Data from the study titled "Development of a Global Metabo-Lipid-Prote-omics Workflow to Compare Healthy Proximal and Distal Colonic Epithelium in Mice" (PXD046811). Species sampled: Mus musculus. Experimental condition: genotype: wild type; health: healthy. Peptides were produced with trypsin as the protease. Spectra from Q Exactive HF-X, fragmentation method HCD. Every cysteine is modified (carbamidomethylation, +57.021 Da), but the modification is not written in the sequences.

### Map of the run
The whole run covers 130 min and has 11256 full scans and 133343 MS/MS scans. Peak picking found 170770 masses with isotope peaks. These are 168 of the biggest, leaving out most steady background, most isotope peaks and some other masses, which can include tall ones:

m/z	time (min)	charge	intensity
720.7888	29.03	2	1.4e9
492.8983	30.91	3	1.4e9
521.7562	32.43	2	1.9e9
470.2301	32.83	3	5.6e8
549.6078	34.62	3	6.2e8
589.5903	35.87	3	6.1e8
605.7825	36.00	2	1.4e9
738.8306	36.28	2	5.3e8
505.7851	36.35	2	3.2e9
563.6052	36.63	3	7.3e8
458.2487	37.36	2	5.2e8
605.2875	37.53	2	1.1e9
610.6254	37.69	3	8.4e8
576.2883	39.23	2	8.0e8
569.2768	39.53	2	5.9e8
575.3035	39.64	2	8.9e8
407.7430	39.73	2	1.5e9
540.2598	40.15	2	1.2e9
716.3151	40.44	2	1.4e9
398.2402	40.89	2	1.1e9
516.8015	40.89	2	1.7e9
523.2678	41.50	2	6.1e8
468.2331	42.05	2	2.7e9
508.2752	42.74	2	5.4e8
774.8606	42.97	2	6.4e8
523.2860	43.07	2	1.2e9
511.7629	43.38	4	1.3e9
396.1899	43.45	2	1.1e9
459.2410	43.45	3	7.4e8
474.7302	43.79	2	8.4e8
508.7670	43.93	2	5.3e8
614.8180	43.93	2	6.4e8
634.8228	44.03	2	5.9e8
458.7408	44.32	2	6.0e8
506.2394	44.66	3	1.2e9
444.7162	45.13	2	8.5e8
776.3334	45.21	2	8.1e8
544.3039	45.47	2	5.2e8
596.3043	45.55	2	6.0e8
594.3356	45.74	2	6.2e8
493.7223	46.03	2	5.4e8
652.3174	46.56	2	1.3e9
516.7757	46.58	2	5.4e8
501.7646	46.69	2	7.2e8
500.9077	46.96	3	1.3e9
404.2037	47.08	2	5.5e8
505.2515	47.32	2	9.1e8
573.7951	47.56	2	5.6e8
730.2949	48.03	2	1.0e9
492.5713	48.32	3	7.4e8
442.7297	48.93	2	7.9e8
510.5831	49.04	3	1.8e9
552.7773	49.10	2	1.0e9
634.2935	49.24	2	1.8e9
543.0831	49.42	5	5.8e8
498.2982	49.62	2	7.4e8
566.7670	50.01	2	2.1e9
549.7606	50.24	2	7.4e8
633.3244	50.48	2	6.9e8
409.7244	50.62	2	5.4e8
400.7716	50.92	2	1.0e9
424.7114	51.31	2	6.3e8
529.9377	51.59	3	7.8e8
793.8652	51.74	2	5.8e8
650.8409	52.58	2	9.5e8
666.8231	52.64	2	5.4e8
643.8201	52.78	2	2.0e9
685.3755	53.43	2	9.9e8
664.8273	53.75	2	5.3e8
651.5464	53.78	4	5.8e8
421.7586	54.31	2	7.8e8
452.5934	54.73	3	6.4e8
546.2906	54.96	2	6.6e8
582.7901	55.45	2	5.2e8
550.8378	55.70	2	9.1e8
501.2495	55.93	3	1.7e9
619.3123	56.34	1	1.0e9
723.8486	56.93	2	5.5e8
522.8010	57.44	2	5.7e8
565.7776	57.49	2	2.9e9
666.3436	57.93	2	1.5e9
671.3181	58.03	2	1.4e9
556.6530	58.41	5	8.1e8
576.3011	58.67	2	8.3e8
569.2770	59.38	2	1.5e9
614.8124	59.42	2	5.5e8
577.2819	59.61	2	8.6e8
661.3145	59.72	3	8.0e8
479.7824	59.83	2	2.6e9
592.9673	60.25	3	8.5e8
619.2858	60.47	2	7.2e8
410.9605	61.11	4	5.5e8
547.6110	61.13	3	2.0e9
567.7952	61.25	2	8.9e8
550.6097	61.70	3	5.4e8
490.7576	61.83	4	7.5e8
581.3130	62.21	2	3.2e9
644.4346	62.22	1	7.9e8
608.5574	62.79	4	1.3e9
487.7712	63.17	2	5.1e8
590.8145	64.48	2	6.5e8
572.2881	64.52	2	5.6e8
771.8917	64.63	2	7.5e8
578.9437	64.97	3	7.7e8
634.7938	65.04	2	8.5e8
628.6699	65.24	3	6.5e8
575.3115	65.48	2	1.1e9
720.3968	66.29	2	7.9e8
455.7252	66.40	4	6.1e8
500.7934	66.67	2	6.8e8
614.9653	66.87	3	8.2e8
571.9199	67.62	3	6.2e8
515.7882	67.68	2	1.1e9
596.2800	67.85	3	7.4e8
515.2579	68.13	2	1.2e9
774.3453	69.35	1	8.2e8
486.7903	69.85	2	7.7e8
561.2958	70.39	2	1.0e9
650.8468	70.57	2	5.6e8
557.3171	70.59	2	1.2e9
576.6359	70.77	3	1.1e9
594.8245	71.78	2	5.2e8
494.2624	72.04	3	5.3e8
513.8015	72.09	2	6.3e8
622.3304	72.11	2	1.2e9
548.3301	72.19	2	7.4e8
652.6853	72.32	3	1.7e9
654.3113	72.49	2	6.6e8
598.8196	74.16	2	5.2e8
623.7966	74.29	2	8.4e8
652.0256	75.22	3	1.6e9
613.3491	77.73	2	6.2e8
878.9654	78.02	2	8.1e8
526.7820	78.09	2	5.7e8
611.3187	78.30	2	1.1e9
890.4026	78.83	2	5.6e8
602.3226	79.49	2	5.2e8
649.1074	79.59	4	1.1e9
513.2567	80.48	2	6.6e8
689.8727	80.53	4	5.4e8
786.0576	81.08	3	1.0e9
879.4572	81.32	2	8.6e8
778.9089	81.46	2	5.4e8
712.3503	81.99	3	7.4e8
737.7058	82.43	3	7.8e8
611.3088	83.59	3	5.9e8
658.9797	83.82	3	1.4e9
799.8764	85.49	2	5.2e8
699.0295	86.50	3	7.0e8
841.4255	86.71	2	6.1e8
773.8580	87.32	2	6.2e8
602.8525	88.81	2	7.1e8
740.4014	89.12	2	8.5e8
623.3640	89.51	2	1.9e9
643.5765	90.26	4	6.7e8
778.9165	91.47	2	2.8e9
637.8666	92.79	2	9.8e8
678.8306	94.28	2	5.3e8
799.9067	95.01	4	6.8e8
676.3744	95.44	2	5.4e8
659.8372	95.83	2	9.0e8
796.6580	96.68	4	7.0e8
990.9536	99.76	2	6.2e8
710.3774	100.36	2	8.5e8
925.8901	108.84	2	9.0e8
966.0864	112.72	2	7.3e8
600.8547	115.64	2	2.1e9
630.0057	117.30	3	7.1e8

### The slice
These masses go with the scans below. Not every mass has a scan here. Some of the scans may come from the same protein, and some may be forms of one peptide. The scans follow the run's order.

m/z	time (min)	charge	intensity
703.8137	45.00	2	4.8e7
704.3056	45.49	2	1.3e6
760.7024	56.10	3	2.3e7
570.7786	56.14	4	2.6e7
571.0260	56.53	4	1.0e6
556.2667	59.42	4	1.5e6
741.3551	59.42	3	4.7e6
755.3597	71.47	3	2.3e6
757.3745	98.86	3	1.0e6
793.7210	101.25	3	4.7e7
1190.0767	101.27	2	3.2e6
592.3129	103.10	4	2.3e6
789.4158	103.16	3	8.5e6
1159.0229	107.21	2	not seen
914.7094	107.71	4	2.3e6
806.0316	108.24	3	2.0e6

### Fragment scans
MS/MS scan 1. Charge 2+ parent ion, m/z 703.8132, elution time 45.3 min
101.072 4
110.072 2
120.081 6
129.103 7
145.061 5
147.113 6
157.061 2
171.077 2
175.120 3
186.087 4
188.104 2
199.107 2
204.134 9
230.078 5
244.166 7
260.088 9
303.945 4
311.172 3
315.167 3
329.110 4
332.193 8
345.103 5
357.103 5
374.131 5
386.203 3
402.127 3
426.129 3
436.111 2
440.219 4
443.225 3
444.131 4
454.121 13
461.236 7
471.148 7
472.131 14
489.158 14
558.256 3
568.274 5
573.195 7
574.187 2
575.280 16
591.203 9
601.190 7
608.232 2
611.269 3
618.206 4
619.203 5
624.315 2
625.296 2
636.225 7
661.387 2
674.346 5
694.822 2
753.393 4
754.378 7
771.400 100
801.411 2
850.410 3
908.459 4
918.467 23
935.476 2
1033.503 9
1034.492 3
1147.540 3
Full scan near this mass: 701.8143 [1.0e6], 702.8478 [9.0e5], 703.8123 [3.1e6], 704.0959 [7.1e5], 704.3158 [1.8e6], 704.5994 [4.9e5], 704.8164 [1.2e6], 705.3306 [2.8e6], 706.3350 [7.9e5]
Ion assignments:
* 147.113 = y1 +K
* 204.134 = y2 +G
* 332.193 = y3 +Q
* 461.236 = y4 +E
* 575.280 = y5 +N
* 674.346 = y6 +V
* 771.400 = y7 +P
* 386.203 = y7^2+
* 918.467 = y8 +F
* 1033.503 = y9 +D
* 1147.540 = y10 +N
* 145.061 = b2 +SG
* 260.088 = b3 +D
* 374.131 = b4 +N
* 489.158 = b5 +D
* 636.225 = b6 +F
* 129.103 = y1-18
* 315.167 = y3-17
* 443.225 = y4-18
* 558.256 = y5-17
* 753.393 = y7-18
* 754.378 = y7-17
* 357.103 = b4-17
* 471.148 = b5-18
* 472.131 = b5-17
* 619.203 = b6-17
* 608.232 = a6
* 186.087 = internal-QG
* 230.078 = internal-DN
* 311.172 = internal-PVN
* 345.103 = internal-DND
* 402.127 = internal-GDND
* 568.274 = internal-PVNEQ
* 625.296 = internal-PVNEQG
* 101.072 = imm. Q
* 120.081 = imm. F
Rank 1: SGDNDFPVNEQGK (very strong)
Protein: Aldo-keto reductase family 1 member C13 (Akr1c13, Q8VC28)

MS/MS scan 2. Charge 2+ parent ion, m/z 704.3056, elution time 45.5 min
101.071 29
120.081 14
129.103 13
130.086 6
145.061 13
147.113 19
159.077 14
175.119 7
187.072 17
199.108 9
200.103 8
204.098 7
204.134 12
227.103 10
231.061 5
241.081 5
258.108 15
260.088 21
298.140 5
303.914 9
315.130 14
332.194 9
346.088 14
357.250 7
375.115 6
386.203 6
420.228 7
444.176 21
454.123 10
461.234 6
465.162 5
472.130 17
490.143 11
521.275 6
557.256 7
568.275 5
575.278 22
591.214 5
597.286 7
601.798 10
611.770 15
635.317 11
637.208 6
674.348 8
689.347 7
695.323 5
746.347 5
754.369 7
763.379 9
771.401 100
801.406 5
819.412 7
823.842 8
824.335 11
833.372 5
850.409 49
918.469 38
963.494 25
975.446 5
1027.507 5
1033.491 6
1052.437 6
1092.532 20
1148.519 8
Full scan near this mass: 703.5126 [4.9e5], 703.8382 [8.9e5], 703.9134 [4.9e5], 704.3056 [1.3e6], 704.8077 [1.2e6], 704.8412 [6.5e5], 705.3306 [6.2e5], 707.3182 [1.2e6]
Compared with scan 1, this peptide measures about 0.98 Da heavier. The peaks in common include scan 1's y3, y4, y5, y6, y7, y7^2+, y8 and y9. Shifted by that mass: scan 1's b4 to 375.115, b5 to 490.143, b6 to 637.208, y10 to 1148.519.
Ion assignments:
* 147.113 = y1 +K
* 204.134 = y2 +G
* 332.194 = y3 +Q
* 461.234 = y4 +E
* 575.278 = y5 +N
* 674.348 = y6 +V
* 771.401 = y7 +P
* 386.203 = y7^2+
* 918.469 = y8 +F
* 1033.491 = y9 +D
* 1148.519 = y10 +N(+0.98)
* 145.061 = b2 +SG
* 260.088 = b3 +D
* 375.115 = b4 +N(+0.98)
* 490.143 = b5 +D
* 637.208 = b6 +F
* 129.103 = y1-18
* 130.086 = y1-17
* 754.369 = y7-17
* 472.130 = b5-18
* 231.061 = internal-DN(+0.98)
* 258.108 = internal-EQ
* 315.130 = internal-EQG
* 346.088 = internal-DN(+0.98)D
* 568.275 = internal-PVNEQ
* 101.071 = imm. Q
* 120.081 = imm. F
Rank 1: SGDN(+0.98)DFPVNEQGK (very strong)
Protein: Aldo-keto reductase family 1 member C13 (Akr1c13, Q8VC28)

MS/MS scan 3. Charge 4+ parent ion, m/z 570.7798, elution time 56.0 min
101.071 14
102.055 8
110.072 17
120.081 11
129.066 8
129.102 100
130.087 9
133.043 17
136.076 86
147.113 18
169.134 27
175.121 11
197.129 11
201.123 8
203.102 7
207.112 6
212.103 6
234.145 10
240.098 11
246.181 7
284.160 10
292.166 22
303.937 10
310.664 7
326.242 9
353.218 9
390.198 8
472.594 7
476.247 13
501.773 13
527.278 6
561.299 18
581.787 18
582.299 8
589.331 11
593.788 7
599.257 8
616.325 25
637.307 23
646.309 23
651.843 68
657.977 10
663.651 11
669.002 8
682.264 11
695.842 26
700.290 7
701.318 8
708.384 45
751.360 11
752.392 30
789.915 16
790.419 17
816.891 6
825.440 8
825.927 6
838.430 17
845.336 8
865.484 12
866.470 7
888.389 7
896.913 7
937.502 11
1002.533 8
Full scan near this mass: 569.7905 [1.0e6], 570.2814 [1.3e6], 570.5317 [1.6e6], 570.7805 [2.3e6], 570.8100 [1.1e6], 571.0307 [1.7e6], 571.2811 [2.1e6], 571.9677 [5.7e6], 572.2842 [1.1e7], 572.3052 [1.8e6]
Ion assignments:
* 147.113 = y1 +K
* 234.145 = y2 +S
* 476.247 = y4 +NQ
* 589.331 = y5 +L
* 752.392 = y6 +Y
* 865.484 = y7 +L
* 1002.533 = y8 +H
* 501.773 = y8^2+
* 581.787 = y9^2+ +C
* 646.309 = y10^2+ +E
* 695.842 = y11^2+ +V
* 816.891 = y13^2+ +NQ
* 896.913 = y14^2+ +C
* 663.651 = y16^3+ +PV
* 292.166 = b2 +YK
* 129.102 = y1-18
* 130.087 = y1-17
* 637.307 = y10-18^2+
* 751.360 = y12-17^2+
* 888.389 = y14-17^2+
* 599.257 = internal-PVCNQ
* 101.071 = imm. Q
* 102.055 = imm. E
* 110.072 = imm. H
* 133.043 = imm. C(cam)
* 136.076 = imm. Y
Rank 1: YKPVCNQVECHLYLNQSK (very strong)
Protein: a variant or close relative of Aldo-keto reductase family 1 member C13 (Akr1c13, Q8VC28)

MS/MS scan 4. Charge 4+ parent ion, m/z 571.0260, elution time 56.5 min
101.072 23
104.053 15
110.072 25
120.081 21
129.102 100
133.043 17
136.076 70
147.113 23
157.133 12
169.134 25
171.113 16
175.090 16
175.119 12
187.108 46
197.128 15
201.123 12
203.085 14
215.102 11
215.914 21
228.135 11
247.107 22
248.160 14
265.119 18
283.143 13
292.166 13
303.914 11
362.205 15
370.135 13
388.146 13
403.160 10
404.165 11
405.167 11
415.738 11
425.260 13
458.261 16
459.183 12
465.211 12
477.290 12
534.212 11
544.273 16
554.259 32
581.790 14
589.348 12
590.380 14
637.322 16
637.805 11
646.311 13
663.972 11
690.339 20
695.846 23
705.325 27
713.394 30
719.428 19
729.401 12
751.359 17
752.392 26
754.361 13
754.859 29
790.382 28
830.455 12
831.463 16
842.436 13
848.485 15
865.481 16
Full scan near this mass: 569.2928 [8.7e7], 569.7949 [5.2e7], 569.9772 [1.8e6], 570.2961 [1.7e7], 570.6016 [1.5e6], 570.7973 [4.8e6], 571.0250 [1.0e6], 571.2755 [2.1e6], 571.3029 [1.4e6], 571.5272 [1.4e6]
Relative to scan 3, this peptide measures about 0.98 Da heavier. Recurring here: that scan's b2, y1, y6, y7, y9^2+, y10^2+ and y11^2+. Shifted by that mass, divided by the ion's charge: that scan's y16^3+ to 663.972.
Ion assignments:
* 147.113 = y1 +K
* 362.205 = y3 +QS
* 752.392 = y6 +YLN
* 865.481 = y7 +L
* 581.790 = y9^2+ +CH
* 646.311 = y10^2+ +E
* 695.846 = y11^2+ +V
* 663.972 = y16^3+
* 292.166 = b2 +YK
* 129.102 = y1-18
* 751.359 = y12-17^2+
* 101.072 = imm. Q
* 110.072 = imm. H
* 133.043 = imm. C(cam)
* 136.076 = imm. Y
Rank 1: YKPVCN(+0.98)QVECHLYLNQSK (moderate); YKPVCNQVECHLYLNQSK at M+1 (very weak); YKPVCNQ(+0.98)VECHLYLNQSK (very weak)
Protein: a variant or close relative of Aldo-keto reductase family 1 member C13 (Akr1c13, Q8VC28)

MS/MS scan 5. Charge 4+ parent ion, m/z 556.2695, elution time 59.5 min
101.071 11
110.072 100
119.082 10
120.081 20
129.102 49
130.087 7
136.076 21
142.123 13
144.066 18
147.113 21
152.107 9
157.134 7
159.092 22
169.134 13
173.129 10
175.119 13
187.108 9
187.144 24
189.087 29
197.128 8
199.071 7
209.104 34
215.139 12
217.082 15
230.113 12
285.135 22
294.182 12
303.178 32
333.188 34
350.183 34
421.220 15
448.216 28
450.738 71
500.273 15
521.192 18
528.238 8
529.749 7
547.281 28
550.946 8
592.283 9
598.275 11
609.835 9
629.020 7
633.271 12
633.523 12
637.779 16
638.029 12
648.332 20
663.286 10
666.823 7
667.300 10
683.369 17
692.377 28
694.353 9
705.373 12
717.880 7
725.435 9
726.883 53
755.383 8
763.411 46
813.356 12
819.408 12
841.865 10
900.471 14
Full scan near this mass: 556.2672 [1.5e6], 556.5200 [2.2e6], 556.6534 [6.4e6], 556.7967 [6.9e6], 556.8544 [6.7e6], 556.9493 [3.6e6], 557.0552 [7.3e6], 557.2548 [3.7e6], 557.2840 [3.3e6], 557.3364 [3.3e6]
Ion assignments:
* 175.119 = y1 +R
* 303.178 = y2 +Q
* 694.353 = y5 +YLN(+0.98)
* 666.823 = y10^2+
* 101.071 = imm. Q
* 110.072 = imm. H
* 136.076 = imm. Y
Rank 1: YKPVCNQVECHLYLN(+0.98)QR (very weak)
Protein: Aldo-keto reductase family 1 member C13 (Akr1c13, Q8VC28), if the peptide is right

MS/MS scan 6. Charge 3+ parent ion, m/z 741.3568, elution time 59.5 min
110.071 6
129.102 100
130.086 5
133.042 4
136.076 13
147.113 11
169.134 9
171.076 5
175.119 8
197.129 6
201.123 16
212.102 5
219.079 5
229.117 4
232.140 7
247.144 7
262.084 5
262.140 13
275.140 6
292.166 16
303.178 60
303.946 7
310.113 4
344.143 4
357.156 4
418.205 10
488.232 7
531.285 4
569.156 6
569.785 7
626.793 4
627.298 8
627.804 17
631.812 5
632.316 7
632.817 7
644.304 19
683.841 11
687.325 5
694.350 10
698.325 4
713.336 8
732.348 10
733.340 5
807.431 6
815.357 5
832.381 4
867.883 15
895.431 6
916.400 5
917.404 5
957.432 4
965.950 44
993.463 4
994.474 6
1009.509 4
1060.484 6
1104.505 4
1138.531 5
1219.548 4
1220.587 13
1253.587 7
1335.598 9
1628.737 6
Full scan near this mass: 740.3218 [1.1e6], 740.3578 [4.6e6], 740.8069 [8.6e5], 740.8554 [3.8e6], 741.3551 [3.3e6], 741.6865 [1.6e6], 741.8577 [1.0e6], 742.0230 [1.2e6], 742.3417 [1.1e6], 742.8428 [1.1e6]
Ion assignments:
* 175.119 = y1 +R
* 303.178 = y2 +Q
* 418.205 = y3 +N(+0.98)
* 531.285 = y4 +L
* 694.350 = y5 +Y
* 807.431 = y6 +L
* 1104.505 = y8 +CH
* 867.883 = y13^2+
* 965.950 = y15^2+ +PV
* 644.304 = y15^3+
* 292.166 = b2 +YK
* 957.432 = y15-17^2+
* 275.140 = b2-17
* 357.156 = internal-PVC
* 698.325 = internal-PVCNQV
* 110.071 = imm. H
* 133.042 = imm. C(cam)
* 136.076 = imm. Y
Rank 1: YKPVCNQVECHLYLN(+0.98)QR (very strong)
Protein: Aldo-keto reductase family 1 member C13 (Akr1c13, Q8VC28)

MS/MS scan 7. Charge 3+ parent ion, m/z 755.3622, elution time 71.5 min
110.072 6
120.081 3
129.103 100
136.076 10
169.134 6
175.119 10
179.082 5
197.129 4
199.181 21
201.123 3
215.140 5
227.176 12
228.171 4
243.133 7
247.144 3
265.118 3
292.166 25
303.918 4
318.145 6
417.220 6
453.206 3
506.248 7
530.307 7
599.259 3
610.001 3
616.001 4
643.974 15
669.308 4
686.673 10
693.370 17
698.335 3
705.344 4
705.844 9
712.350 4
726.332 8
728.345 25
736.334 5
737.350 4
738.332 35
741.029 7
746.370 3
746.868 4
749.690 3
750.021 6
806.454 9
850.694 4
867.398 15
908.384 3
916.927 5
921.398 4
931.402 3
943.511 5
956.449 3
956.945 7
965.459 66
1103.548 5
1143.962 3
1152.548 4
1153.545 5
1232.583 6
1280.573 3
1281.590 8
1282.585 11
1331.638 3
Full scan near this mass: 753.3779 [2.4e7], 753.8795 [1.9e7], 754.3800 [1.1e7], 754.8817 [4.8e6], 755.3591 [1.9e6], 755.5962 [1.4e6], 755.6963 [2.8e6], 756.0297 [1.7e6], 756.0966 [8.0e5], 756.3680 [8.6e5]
Ion assignments:
* 175.119 = y1 +R
* 417.220 = y3 +NQ
* 530.307 = y4 +L
* 693.370 = y5 +Y
* 806.454 = y6 +L
* 943.511 = y7 +H
* 1103.548 = y8 +C
* 1232.583 = y9 +E
* 867.398 = y13^2+
* 916.927 = y14^2+ +V
* 965.459 = y15^2+ +P
* 643.974 = y15^3+
* 686.673 = y16^3+ +K
* 956.449 = y15-18^2+
* 956.945 = y15-17^2+
* 318.145 = b2-17
* 179.082 = a1
* 749.690 = p-17^3+
* 599.259 = internal-PVCNQ
* 698.335 = internal-PVCNQV
* 110.072 = imm. H
* 136.076 = imm. Y
* 750.021 = p-17^3+ M+1
Rank 1: (+43.01)-YKPVCNQVECHLYLNQR (weak); YK(+43.01)PVCNQVECHLYLNQR (weak)
Protein: Aldo-keto reductase family 1 member C13 (Akr1c13, Q8VC28)

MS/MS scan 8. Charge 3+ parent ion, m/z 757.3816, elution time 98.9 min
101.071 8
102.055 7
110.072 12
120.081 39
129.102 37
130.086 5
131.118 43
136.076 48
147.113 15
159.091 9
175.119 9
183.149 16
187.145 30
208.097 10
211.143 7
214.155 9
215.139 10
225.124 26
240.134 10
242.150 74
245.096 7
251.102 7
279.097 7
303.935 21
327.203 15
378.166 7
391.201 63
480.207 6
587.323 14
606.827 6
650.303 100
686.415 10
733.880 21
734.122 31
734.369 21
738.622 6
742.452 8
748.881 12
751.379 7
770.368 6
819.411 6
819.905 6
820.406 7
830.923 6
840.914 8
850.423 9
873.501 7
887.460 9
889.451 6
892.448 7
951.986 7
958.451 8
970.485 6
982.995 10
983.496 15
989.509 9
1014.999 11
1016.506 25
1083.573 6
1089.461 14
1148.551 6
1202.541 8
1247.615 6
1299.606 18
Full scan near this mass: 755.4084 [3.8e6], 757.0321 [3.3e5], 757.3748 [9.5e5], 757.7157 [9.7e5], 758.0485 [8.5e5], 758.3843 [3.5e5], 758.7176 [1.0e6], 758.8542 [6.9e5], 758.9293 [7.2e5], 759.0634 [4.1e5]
Ion assignments:
* 147.113 = y1 +K
* 391.201 = y3 +PM(+15.99)
* 587.323 = y5 +PV
* 819.411 = y13^2+
* 958.451 = y15^2+ +DY
* 1014.999 = y16^2+ +L
* 242.150 = b2 +LQ
* 129.102 = y1-18
* 130.086 = y1-17
* 327.203 = y3-64
* 970.485 = y8-64
* 1083.573 = y9-64
* 982.995 = y16-64^2+
* 225.124 = b2-17
* 214.155 = a2
* 751.379 = p-18^3+
* 378.166 = internal-DYV
* 101.071 = imm. Q
* 110.072 = imm. H
* 136.076 = imm. Y
* 983.496 = y16-64^2+ M+1
Rank 1: LQLDYVDLYIM(+15.99)HYPVPM(+15.99)K (strong)
Protein: Aldo-keto reductase family 1 member C13 (Akr1c13, Q8VC28)

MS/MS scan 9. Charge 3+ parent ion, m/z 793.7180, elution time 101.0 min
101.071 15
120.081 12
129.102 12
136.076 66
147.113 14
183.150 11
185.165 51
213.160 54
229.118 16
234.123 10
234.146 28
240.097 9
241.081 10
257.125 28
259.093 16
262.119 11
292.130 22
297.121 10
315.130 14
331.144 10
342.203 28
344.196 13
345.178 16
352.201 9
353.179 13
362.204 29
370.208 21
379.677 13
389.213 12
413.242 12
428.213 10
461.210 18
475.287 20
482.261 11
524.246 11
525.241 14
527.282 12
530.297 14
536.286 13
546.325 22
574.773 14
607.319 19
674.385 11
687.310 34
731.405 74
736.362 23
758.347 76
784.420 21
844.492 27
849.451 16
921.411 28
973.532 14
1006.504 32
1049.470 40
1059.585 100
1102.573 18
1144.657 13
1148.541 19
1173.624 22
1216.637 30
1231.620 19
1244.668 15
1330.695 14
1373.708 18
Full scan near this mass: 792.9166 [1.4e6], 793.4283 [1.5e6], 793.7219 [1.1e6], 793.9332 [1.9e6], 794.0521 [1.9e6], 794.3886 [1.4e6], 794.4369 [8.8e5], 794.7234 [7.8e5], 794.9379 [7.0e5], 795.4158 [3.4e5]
Ion assignments:
* 147.113 = y1 +K
* 234.146 = y2 +S
* 362.204 = y3 +Q
* 475.287 = y4 +I
* 546.325 = y5 +A
* 674.385 = y6 +Q
* 731.405 = y7 +G
* 844.492 = y8 +I
* 973.532 = y9 +E
* 1102.573 = y10 +E
* 1231.620 = y11 +E
* 1330.695 = y12 +V
* 524.246 = b5
* 687.310 = b6 +Y
* 758.347 = b7 +A
* 379.677 = b7^2+
* 921.411 = b8 +Y
* 461.210 = b8^2+
* 1049.470 = b9 +Q
* 525.241 = b9^2+
* 1148.541 = b10 +V
* 574.773 = b10^2+
* 129.102 = y1-18
* 344.196 = y3-18
* 345.178 = y3-17
* 229.118 = internal-VE
* 241.081 = internal-EE-18
* 257.125 = internal-GQA
* 259.093 = internal-EE
* 292.130 = internal-YQ
* 370.208 = internal-IGQA
* 428.213 = internal-EIGQ
* 101.071 = imm. Q
* 136.076 = imm. Y
Rank 1: HVDTAYAYQVEEEIGQAIQSK (very strong)
Protein: Aldo-keto reductase family 1 member C13 (Akr1c13, Q8VC28)

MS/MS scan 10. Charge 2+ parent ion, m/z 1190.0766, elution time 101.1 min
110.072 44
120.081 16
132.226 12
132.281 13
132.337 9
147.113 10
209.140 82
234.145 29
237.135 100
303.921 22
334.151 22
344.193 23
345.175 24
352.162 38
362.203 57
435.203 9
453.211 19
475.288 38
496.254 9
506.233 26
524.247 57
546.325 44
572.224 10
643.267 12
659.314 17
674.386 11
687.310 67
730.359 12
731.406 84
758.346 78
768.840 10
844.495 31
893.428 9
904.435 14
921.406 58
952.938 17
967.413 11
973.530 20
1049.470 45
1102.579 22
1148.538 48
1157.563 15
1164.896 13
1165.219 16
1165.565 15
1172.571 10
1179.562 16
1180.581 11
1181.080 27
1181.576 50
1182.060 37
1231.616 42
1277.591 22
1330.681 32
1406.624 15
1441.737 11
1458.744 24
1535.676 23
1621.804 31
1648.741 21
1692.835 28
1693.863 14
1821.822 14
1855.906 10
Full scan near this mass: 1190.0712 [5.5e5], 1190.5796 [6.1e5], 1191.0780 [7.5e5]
Same neutral mass as scan 9, at another charge and at about the same time. Recurring here: scan 9's y5, y6, y7, y8, y9, y10, y11 and y12.
Ion assignments:
* 147.113 = y1 +K
* 234.145 = y2 +S
* 362.203 = y3 +Q
* 475.288 = y4 +I
* 546.325 = y5 +A
* 674.386 = y6 +Q
* 731.406 = y7 +G
* 844.495 = y8 +I
* 973.530 = y9 +E
* 1102.579 = y10 +E
* 1231.616 = y11 +E
* 1330.681 = y12 +V
* 1458.744 = y13 +Q
* 1621.804 = y14 +Y
* 1692.835 = y15 +A
* 1855.906 = y16 +Y
* 237.135 = b2 +HV
* 352.162 = b3 +D
* 453.211 = b4 +T
* 524.247 = b5 +A
* 687.310 = b6 +Y
* 758.346 = b7 +A
* 921.406 = b8 +Y
* 1049.470 = b9 +Q
* 1148.538 = b10 +V
* 1277.591 = b11 +E
* 1406.624 = b12 +E
* 1535.676 = b13 +E
* 1648.741 = b14 +I
* 952.938 = b17^2+ +GQA
* 344.193 = y3-18
* 345.175 = y3-17
* 334.151 = b3-18
* 435.203 = b4-18
* 506.233 = b5-18
* 209.140 = a2
* 496.254 = a5
* 659.314 = a6
* 1181.080 = p-18^2+
* 1181.576 = p-17^2+
* 110.072 = imm. H
Rank 1: HVDTAYAYQVEEEIGQAIQSK (very strong)
Protein: Aldo-keto reductase family 1 member C13 (Akr1c13, Q8VC28)

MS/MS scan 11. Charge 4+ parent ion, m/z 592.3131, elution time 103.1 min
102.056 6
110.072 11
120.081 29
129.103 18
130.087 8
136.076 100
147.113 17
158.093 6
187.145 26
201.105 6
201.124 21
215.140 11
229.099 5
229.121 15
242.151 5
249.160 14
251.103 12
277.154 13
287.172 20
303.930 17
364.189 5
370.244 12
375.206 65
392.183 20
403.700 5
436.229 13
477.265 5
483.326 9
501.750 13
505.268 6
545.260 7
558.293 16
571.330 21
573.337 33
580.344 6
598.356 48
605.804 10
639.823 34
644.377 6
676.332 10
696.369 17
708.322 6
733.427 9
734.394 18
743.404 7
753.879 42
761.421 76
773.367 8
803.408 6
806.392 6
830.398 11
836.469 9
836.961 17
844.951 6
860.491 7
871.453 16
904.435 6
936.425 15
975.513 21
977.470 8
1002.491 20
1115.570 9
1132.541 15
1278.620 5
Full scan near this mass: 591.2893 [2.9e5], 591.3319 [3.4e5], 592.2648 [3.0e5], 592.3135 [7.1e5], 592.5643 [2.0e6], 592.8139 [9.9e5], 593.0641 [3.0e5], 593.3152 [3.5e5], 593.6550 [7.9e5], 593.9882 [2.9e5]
Ion assignments:
* 147.113 = y1 +K
* 375.206 = y3 +PM
* 571.330 = y5 +PV
* 734.394 = y6 +Y
* 871.453 = y7 +H
* 436.229 = y7^2+
* 1002.491 = y8 +M
* 501.750 = y8^2+
* 1115.570 = y9 +I
* 558.293 = y9^2+
* 1278.620 = y10 +Y
* 639.823 = y10^2+
* 696.369 = y11^2+ +L
* 753.879 = y12^2+ +D
* 803.408 = y13^2+ +V
* 370.244 = b3 +KLQ
* 483.326 = b4 +L
* 598.356 = b5 +D
* 761.421 = b6 +Y
* 860.491 = b7 +V
* 975.513 = b8 +D
* 129.103 = y1-18
* 130.087 = y1-17
* 580.344 = b5-18
* 743.404 = b6-18
* 733.427 = a6
* 201.105 = internal-PM-28
* 229.099 = internal-PM
* 242.151 = internal-LQ
* 249.160 = internal-LY-28
* 277.154 = internal-LY
* 392.183 = internal-LDY
* 505.268 = internal-DLYI
* 110.072 = imm. H
* 136.076 = imm. Y
Rank 1: KLQLDYVDLYIMHYPVPMK (very strong)
Protein: Aldo-keto reductase family 1 member C13 (Akr1c13, Q8VC28)

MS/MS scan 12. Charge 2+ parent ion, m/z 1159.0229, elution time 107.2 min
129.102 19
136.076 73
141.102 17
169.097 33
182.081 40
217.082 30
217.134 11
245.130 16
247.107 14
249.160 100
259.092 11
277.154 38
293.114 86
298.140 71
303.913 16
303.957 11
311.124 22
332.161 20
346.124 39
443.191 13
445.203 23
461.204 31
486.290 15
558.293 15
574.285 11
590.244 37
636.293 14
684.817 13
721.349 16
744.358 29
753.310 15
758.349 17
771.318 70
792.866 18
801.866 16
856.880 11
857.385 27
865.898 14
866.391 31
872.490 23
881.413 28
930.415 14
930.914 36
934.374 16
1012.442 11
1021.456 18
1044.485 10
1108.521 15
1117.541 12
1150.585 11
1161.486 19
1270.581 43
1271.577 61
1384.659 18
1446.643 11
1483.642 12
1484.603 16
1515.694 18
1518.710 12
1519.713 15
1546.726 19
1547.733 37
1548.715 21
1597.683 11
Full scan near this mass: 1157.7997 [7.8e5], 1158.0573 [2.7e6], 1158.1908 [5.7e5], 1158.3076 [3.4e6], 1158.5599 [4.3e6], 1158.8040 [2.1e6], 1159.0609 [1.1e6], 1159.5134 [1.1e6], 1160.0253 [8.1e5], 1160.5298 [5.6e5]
Ion assignments:
* 182.081 = y1 +Y
* 311.124 = y2 +E
* 771.318 = y6
* 934.374 = y7 +Y
* 277.154 = b2 +YL
* 574.285 = b5 +PAE
* 721.349 = b6 +F
* 1546.726 = b13
* 293.114 = y2-18
* 753.310 = y6-18
* 249.160 = a2
* 298.140 = internal-PAE
* 332.161 = internal-PFS
* 346.124 = internal-SEE
* 461.204 = internal-PFSE
* 558.293 = internal-PAEFL
* 590.244 = internal-PFSEE
* 136.076 = imm. Y
Rank 1: YLPAEFLADHPEYPFSEEY (strong)
Protein: a variant or close relative of Aldo-keto reductase family 1 member C13 (Akr1c13, Q8VC28)

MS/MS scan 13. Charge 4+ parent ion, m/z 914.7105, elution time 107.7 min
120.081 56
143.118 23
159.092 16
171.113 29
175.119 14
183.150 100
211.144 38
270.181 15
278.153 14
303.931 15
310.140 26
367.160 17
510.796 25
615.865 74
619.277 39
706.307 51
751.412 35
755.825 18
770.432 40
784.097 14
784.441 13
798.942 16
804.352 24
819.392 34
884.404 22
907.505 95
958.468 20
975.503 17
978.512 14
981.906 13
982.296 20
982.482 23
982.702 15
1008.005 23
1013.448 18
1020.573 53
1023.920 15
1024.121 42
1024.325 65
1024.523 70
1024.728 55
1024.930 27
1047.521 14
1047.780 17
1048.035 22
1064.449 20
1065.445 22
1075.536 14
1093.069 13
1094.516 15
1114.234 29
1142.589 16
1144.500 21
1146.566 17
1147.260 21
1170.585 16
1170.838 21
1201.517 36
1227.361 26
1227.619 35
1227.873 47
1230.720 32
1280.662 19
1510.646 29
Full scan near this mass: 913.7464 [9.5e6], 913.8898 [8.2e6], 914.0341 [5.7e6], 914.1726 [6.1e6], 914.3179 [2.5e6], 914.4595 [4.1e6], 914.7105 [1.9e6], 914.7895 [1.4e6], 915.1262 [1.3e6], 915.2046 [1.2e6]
Ion assignments:
* 278.153 = y2 +MK
* 619.277 = y5 +PED
* 310.140 = y5^2+
* 706.307 = y6 +S
* 819.392 = y7 +L
* 1094.516 = y9 +FQ
* 171.113 = b2 +GI
* 270.181 = b3 +V
* 1142.589 = b20^2+
* 143.118 = a2
* 120.081 = imm. F
Rank 1: GIVPLAQSFKENEMRENLQVFEFQLSPEDMK at M+2 (strong)
Protein: a variant or close relative of Aldo-keto reductase family 1 member C13 (Akr1c13, Q8VC28)

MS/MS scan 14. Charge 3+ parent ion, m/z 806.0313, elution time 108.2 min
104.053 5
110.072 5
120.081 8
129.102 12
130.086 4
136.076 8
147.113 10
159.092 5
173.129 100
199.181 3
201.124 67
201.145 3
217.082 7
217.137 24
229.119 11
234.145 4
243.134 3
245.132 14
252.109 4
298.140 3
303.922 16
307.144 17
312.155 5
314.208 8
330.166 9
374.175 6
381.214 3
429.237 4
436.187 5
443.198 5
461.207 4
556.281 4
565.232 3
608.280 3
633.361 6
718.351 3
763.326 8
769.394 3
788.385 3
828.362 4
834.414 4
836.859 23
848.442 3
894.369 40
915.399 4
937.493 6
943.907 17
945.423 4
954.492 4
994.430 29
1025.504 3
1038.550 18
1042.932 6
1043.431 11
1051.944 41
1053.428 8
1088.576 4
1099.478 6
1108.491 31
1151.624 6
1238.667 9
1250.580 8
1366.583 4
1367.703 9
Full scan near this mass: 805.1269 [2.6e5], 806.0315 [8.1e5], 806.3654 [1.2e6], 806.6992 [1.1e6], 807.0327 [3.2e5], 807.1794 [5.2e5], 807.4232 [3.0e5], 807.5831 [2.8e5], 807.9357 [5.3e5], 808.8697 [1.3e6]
Ion assignments:
* 147.113 = y1 +K
* 307.144 = y2 +C
* 436.187 = y3 +E
* 565.232 = y4 +E
* 834.414 = y6 +RL
* 1250.580 = y9 +TWE
* 763.326 = y11^2+ +CD
* 836.859 = y12^2+ +F
* 894.369 = y13^2+ +D
* 943.907 = y14^2+ +V
* 994.430 = y15^2+ +T
* 1051.944 = y16^2+ +D
* 1108.491 = y17^2+ +L
* 201.124 = b2 +SL
* 314.208 = b3 +L
* 429.237 = b4 +D
* 129.102 = y1-18
* 130.086 = y1-17
* 1042.932 = y16-18^2+
* 1043.431 = y16-17^2+
* 1099.478 = y17-18^2+
* 173.129 = a2
* 217.082 = internal-DT
* 229.119 = internal-LD
* 243.134 = internal-LE
* 312.155 = internal-LDT-18
* 330.166 = internal-LDT
* 120.081 = imm. F
* 159.092 = imm. W
Rank 1: SLLDTVDFCDTWERLEECK (very strong)
Protein: Aldo-keto reductase family 1 member C13 (Akr1c13, Q8VC28)
Probable co-eluting peptide: MLESITNELSLFSK, 2+, precursor 806.42. Ions: y2 234.145, b2 245.132, b3 374.175, y3 381.214, b4 461.207, y8 937.493, y9 1038.550, y10 1151.624, y11 1238.667, y12 1367.703

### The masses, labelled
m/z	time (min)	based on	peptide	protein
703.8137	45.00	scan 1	SGDNDFPVNEQGK	Akr1c13
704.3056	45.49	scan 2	SGDN(+0.98)DFPVNEQGK	Akr1c13
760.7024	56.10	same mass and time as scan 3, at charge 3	YKPVCNQVECHLYLNQSK	a variant or close relative of Akr1c13
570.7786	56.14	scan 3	YKPVCNQVECHLYLNQSK	a variant or close relative of Akr1c13
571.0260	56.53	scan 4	YKPVCN(+0.98)QVECHLYLNQSK (modification uncertain)	a variant or close relative of Akr1c13
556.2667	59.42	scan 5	YKPVCNQVECHLYLN(+0.98)QR (only a guess)	Akr1c13, if the peptide is right
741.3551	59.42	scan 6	YKPVCNQVECHLYLN(+0.98)QR	Akr1c13
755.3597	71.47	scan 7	(+43.01)-YKPVCNQVECHLYLNQR (site uncertain)	Akr1c13
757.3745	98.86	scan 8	LQLDYVDLYIM(+15.99)HYPVPM(+15.99)K	Akr1c13
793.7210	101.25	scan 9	HVDTAYAYQVEEEIGQAIQSK	Akr1c13
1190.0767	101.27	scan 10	HVDTAYAYQVEEEIGQAIQSK	Akr1c13
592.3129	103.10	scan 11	KLQLDYVDLYIMHYPVPMK	Akr1c13
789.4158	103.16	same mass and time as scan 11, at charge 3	KLQLDYVDLYIMHYPVPMK	Akr1c13
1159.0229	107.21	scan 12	YLPAEFLADHPEYPFSEEY	a variant or close relative of Akr1c13
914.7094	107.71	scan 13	GIVPLAQSFKENEMRENLQVFEFQLSPEDMK at M+2	a variant or close relative of Akr1c13
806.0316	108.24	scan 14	SLLDTVDFCDTWERLEECK	Akr1c13

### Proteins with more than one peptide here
- Scans 1, 2, 3, 4, 6, 7, 8, 9, 10, 11, 12, 13 and 14: 9 peptides of Aldo-keto reductase family 1 member C13 (Akr1c13, Q8VC28) or of its close relatives. Scan 5 may belong here too.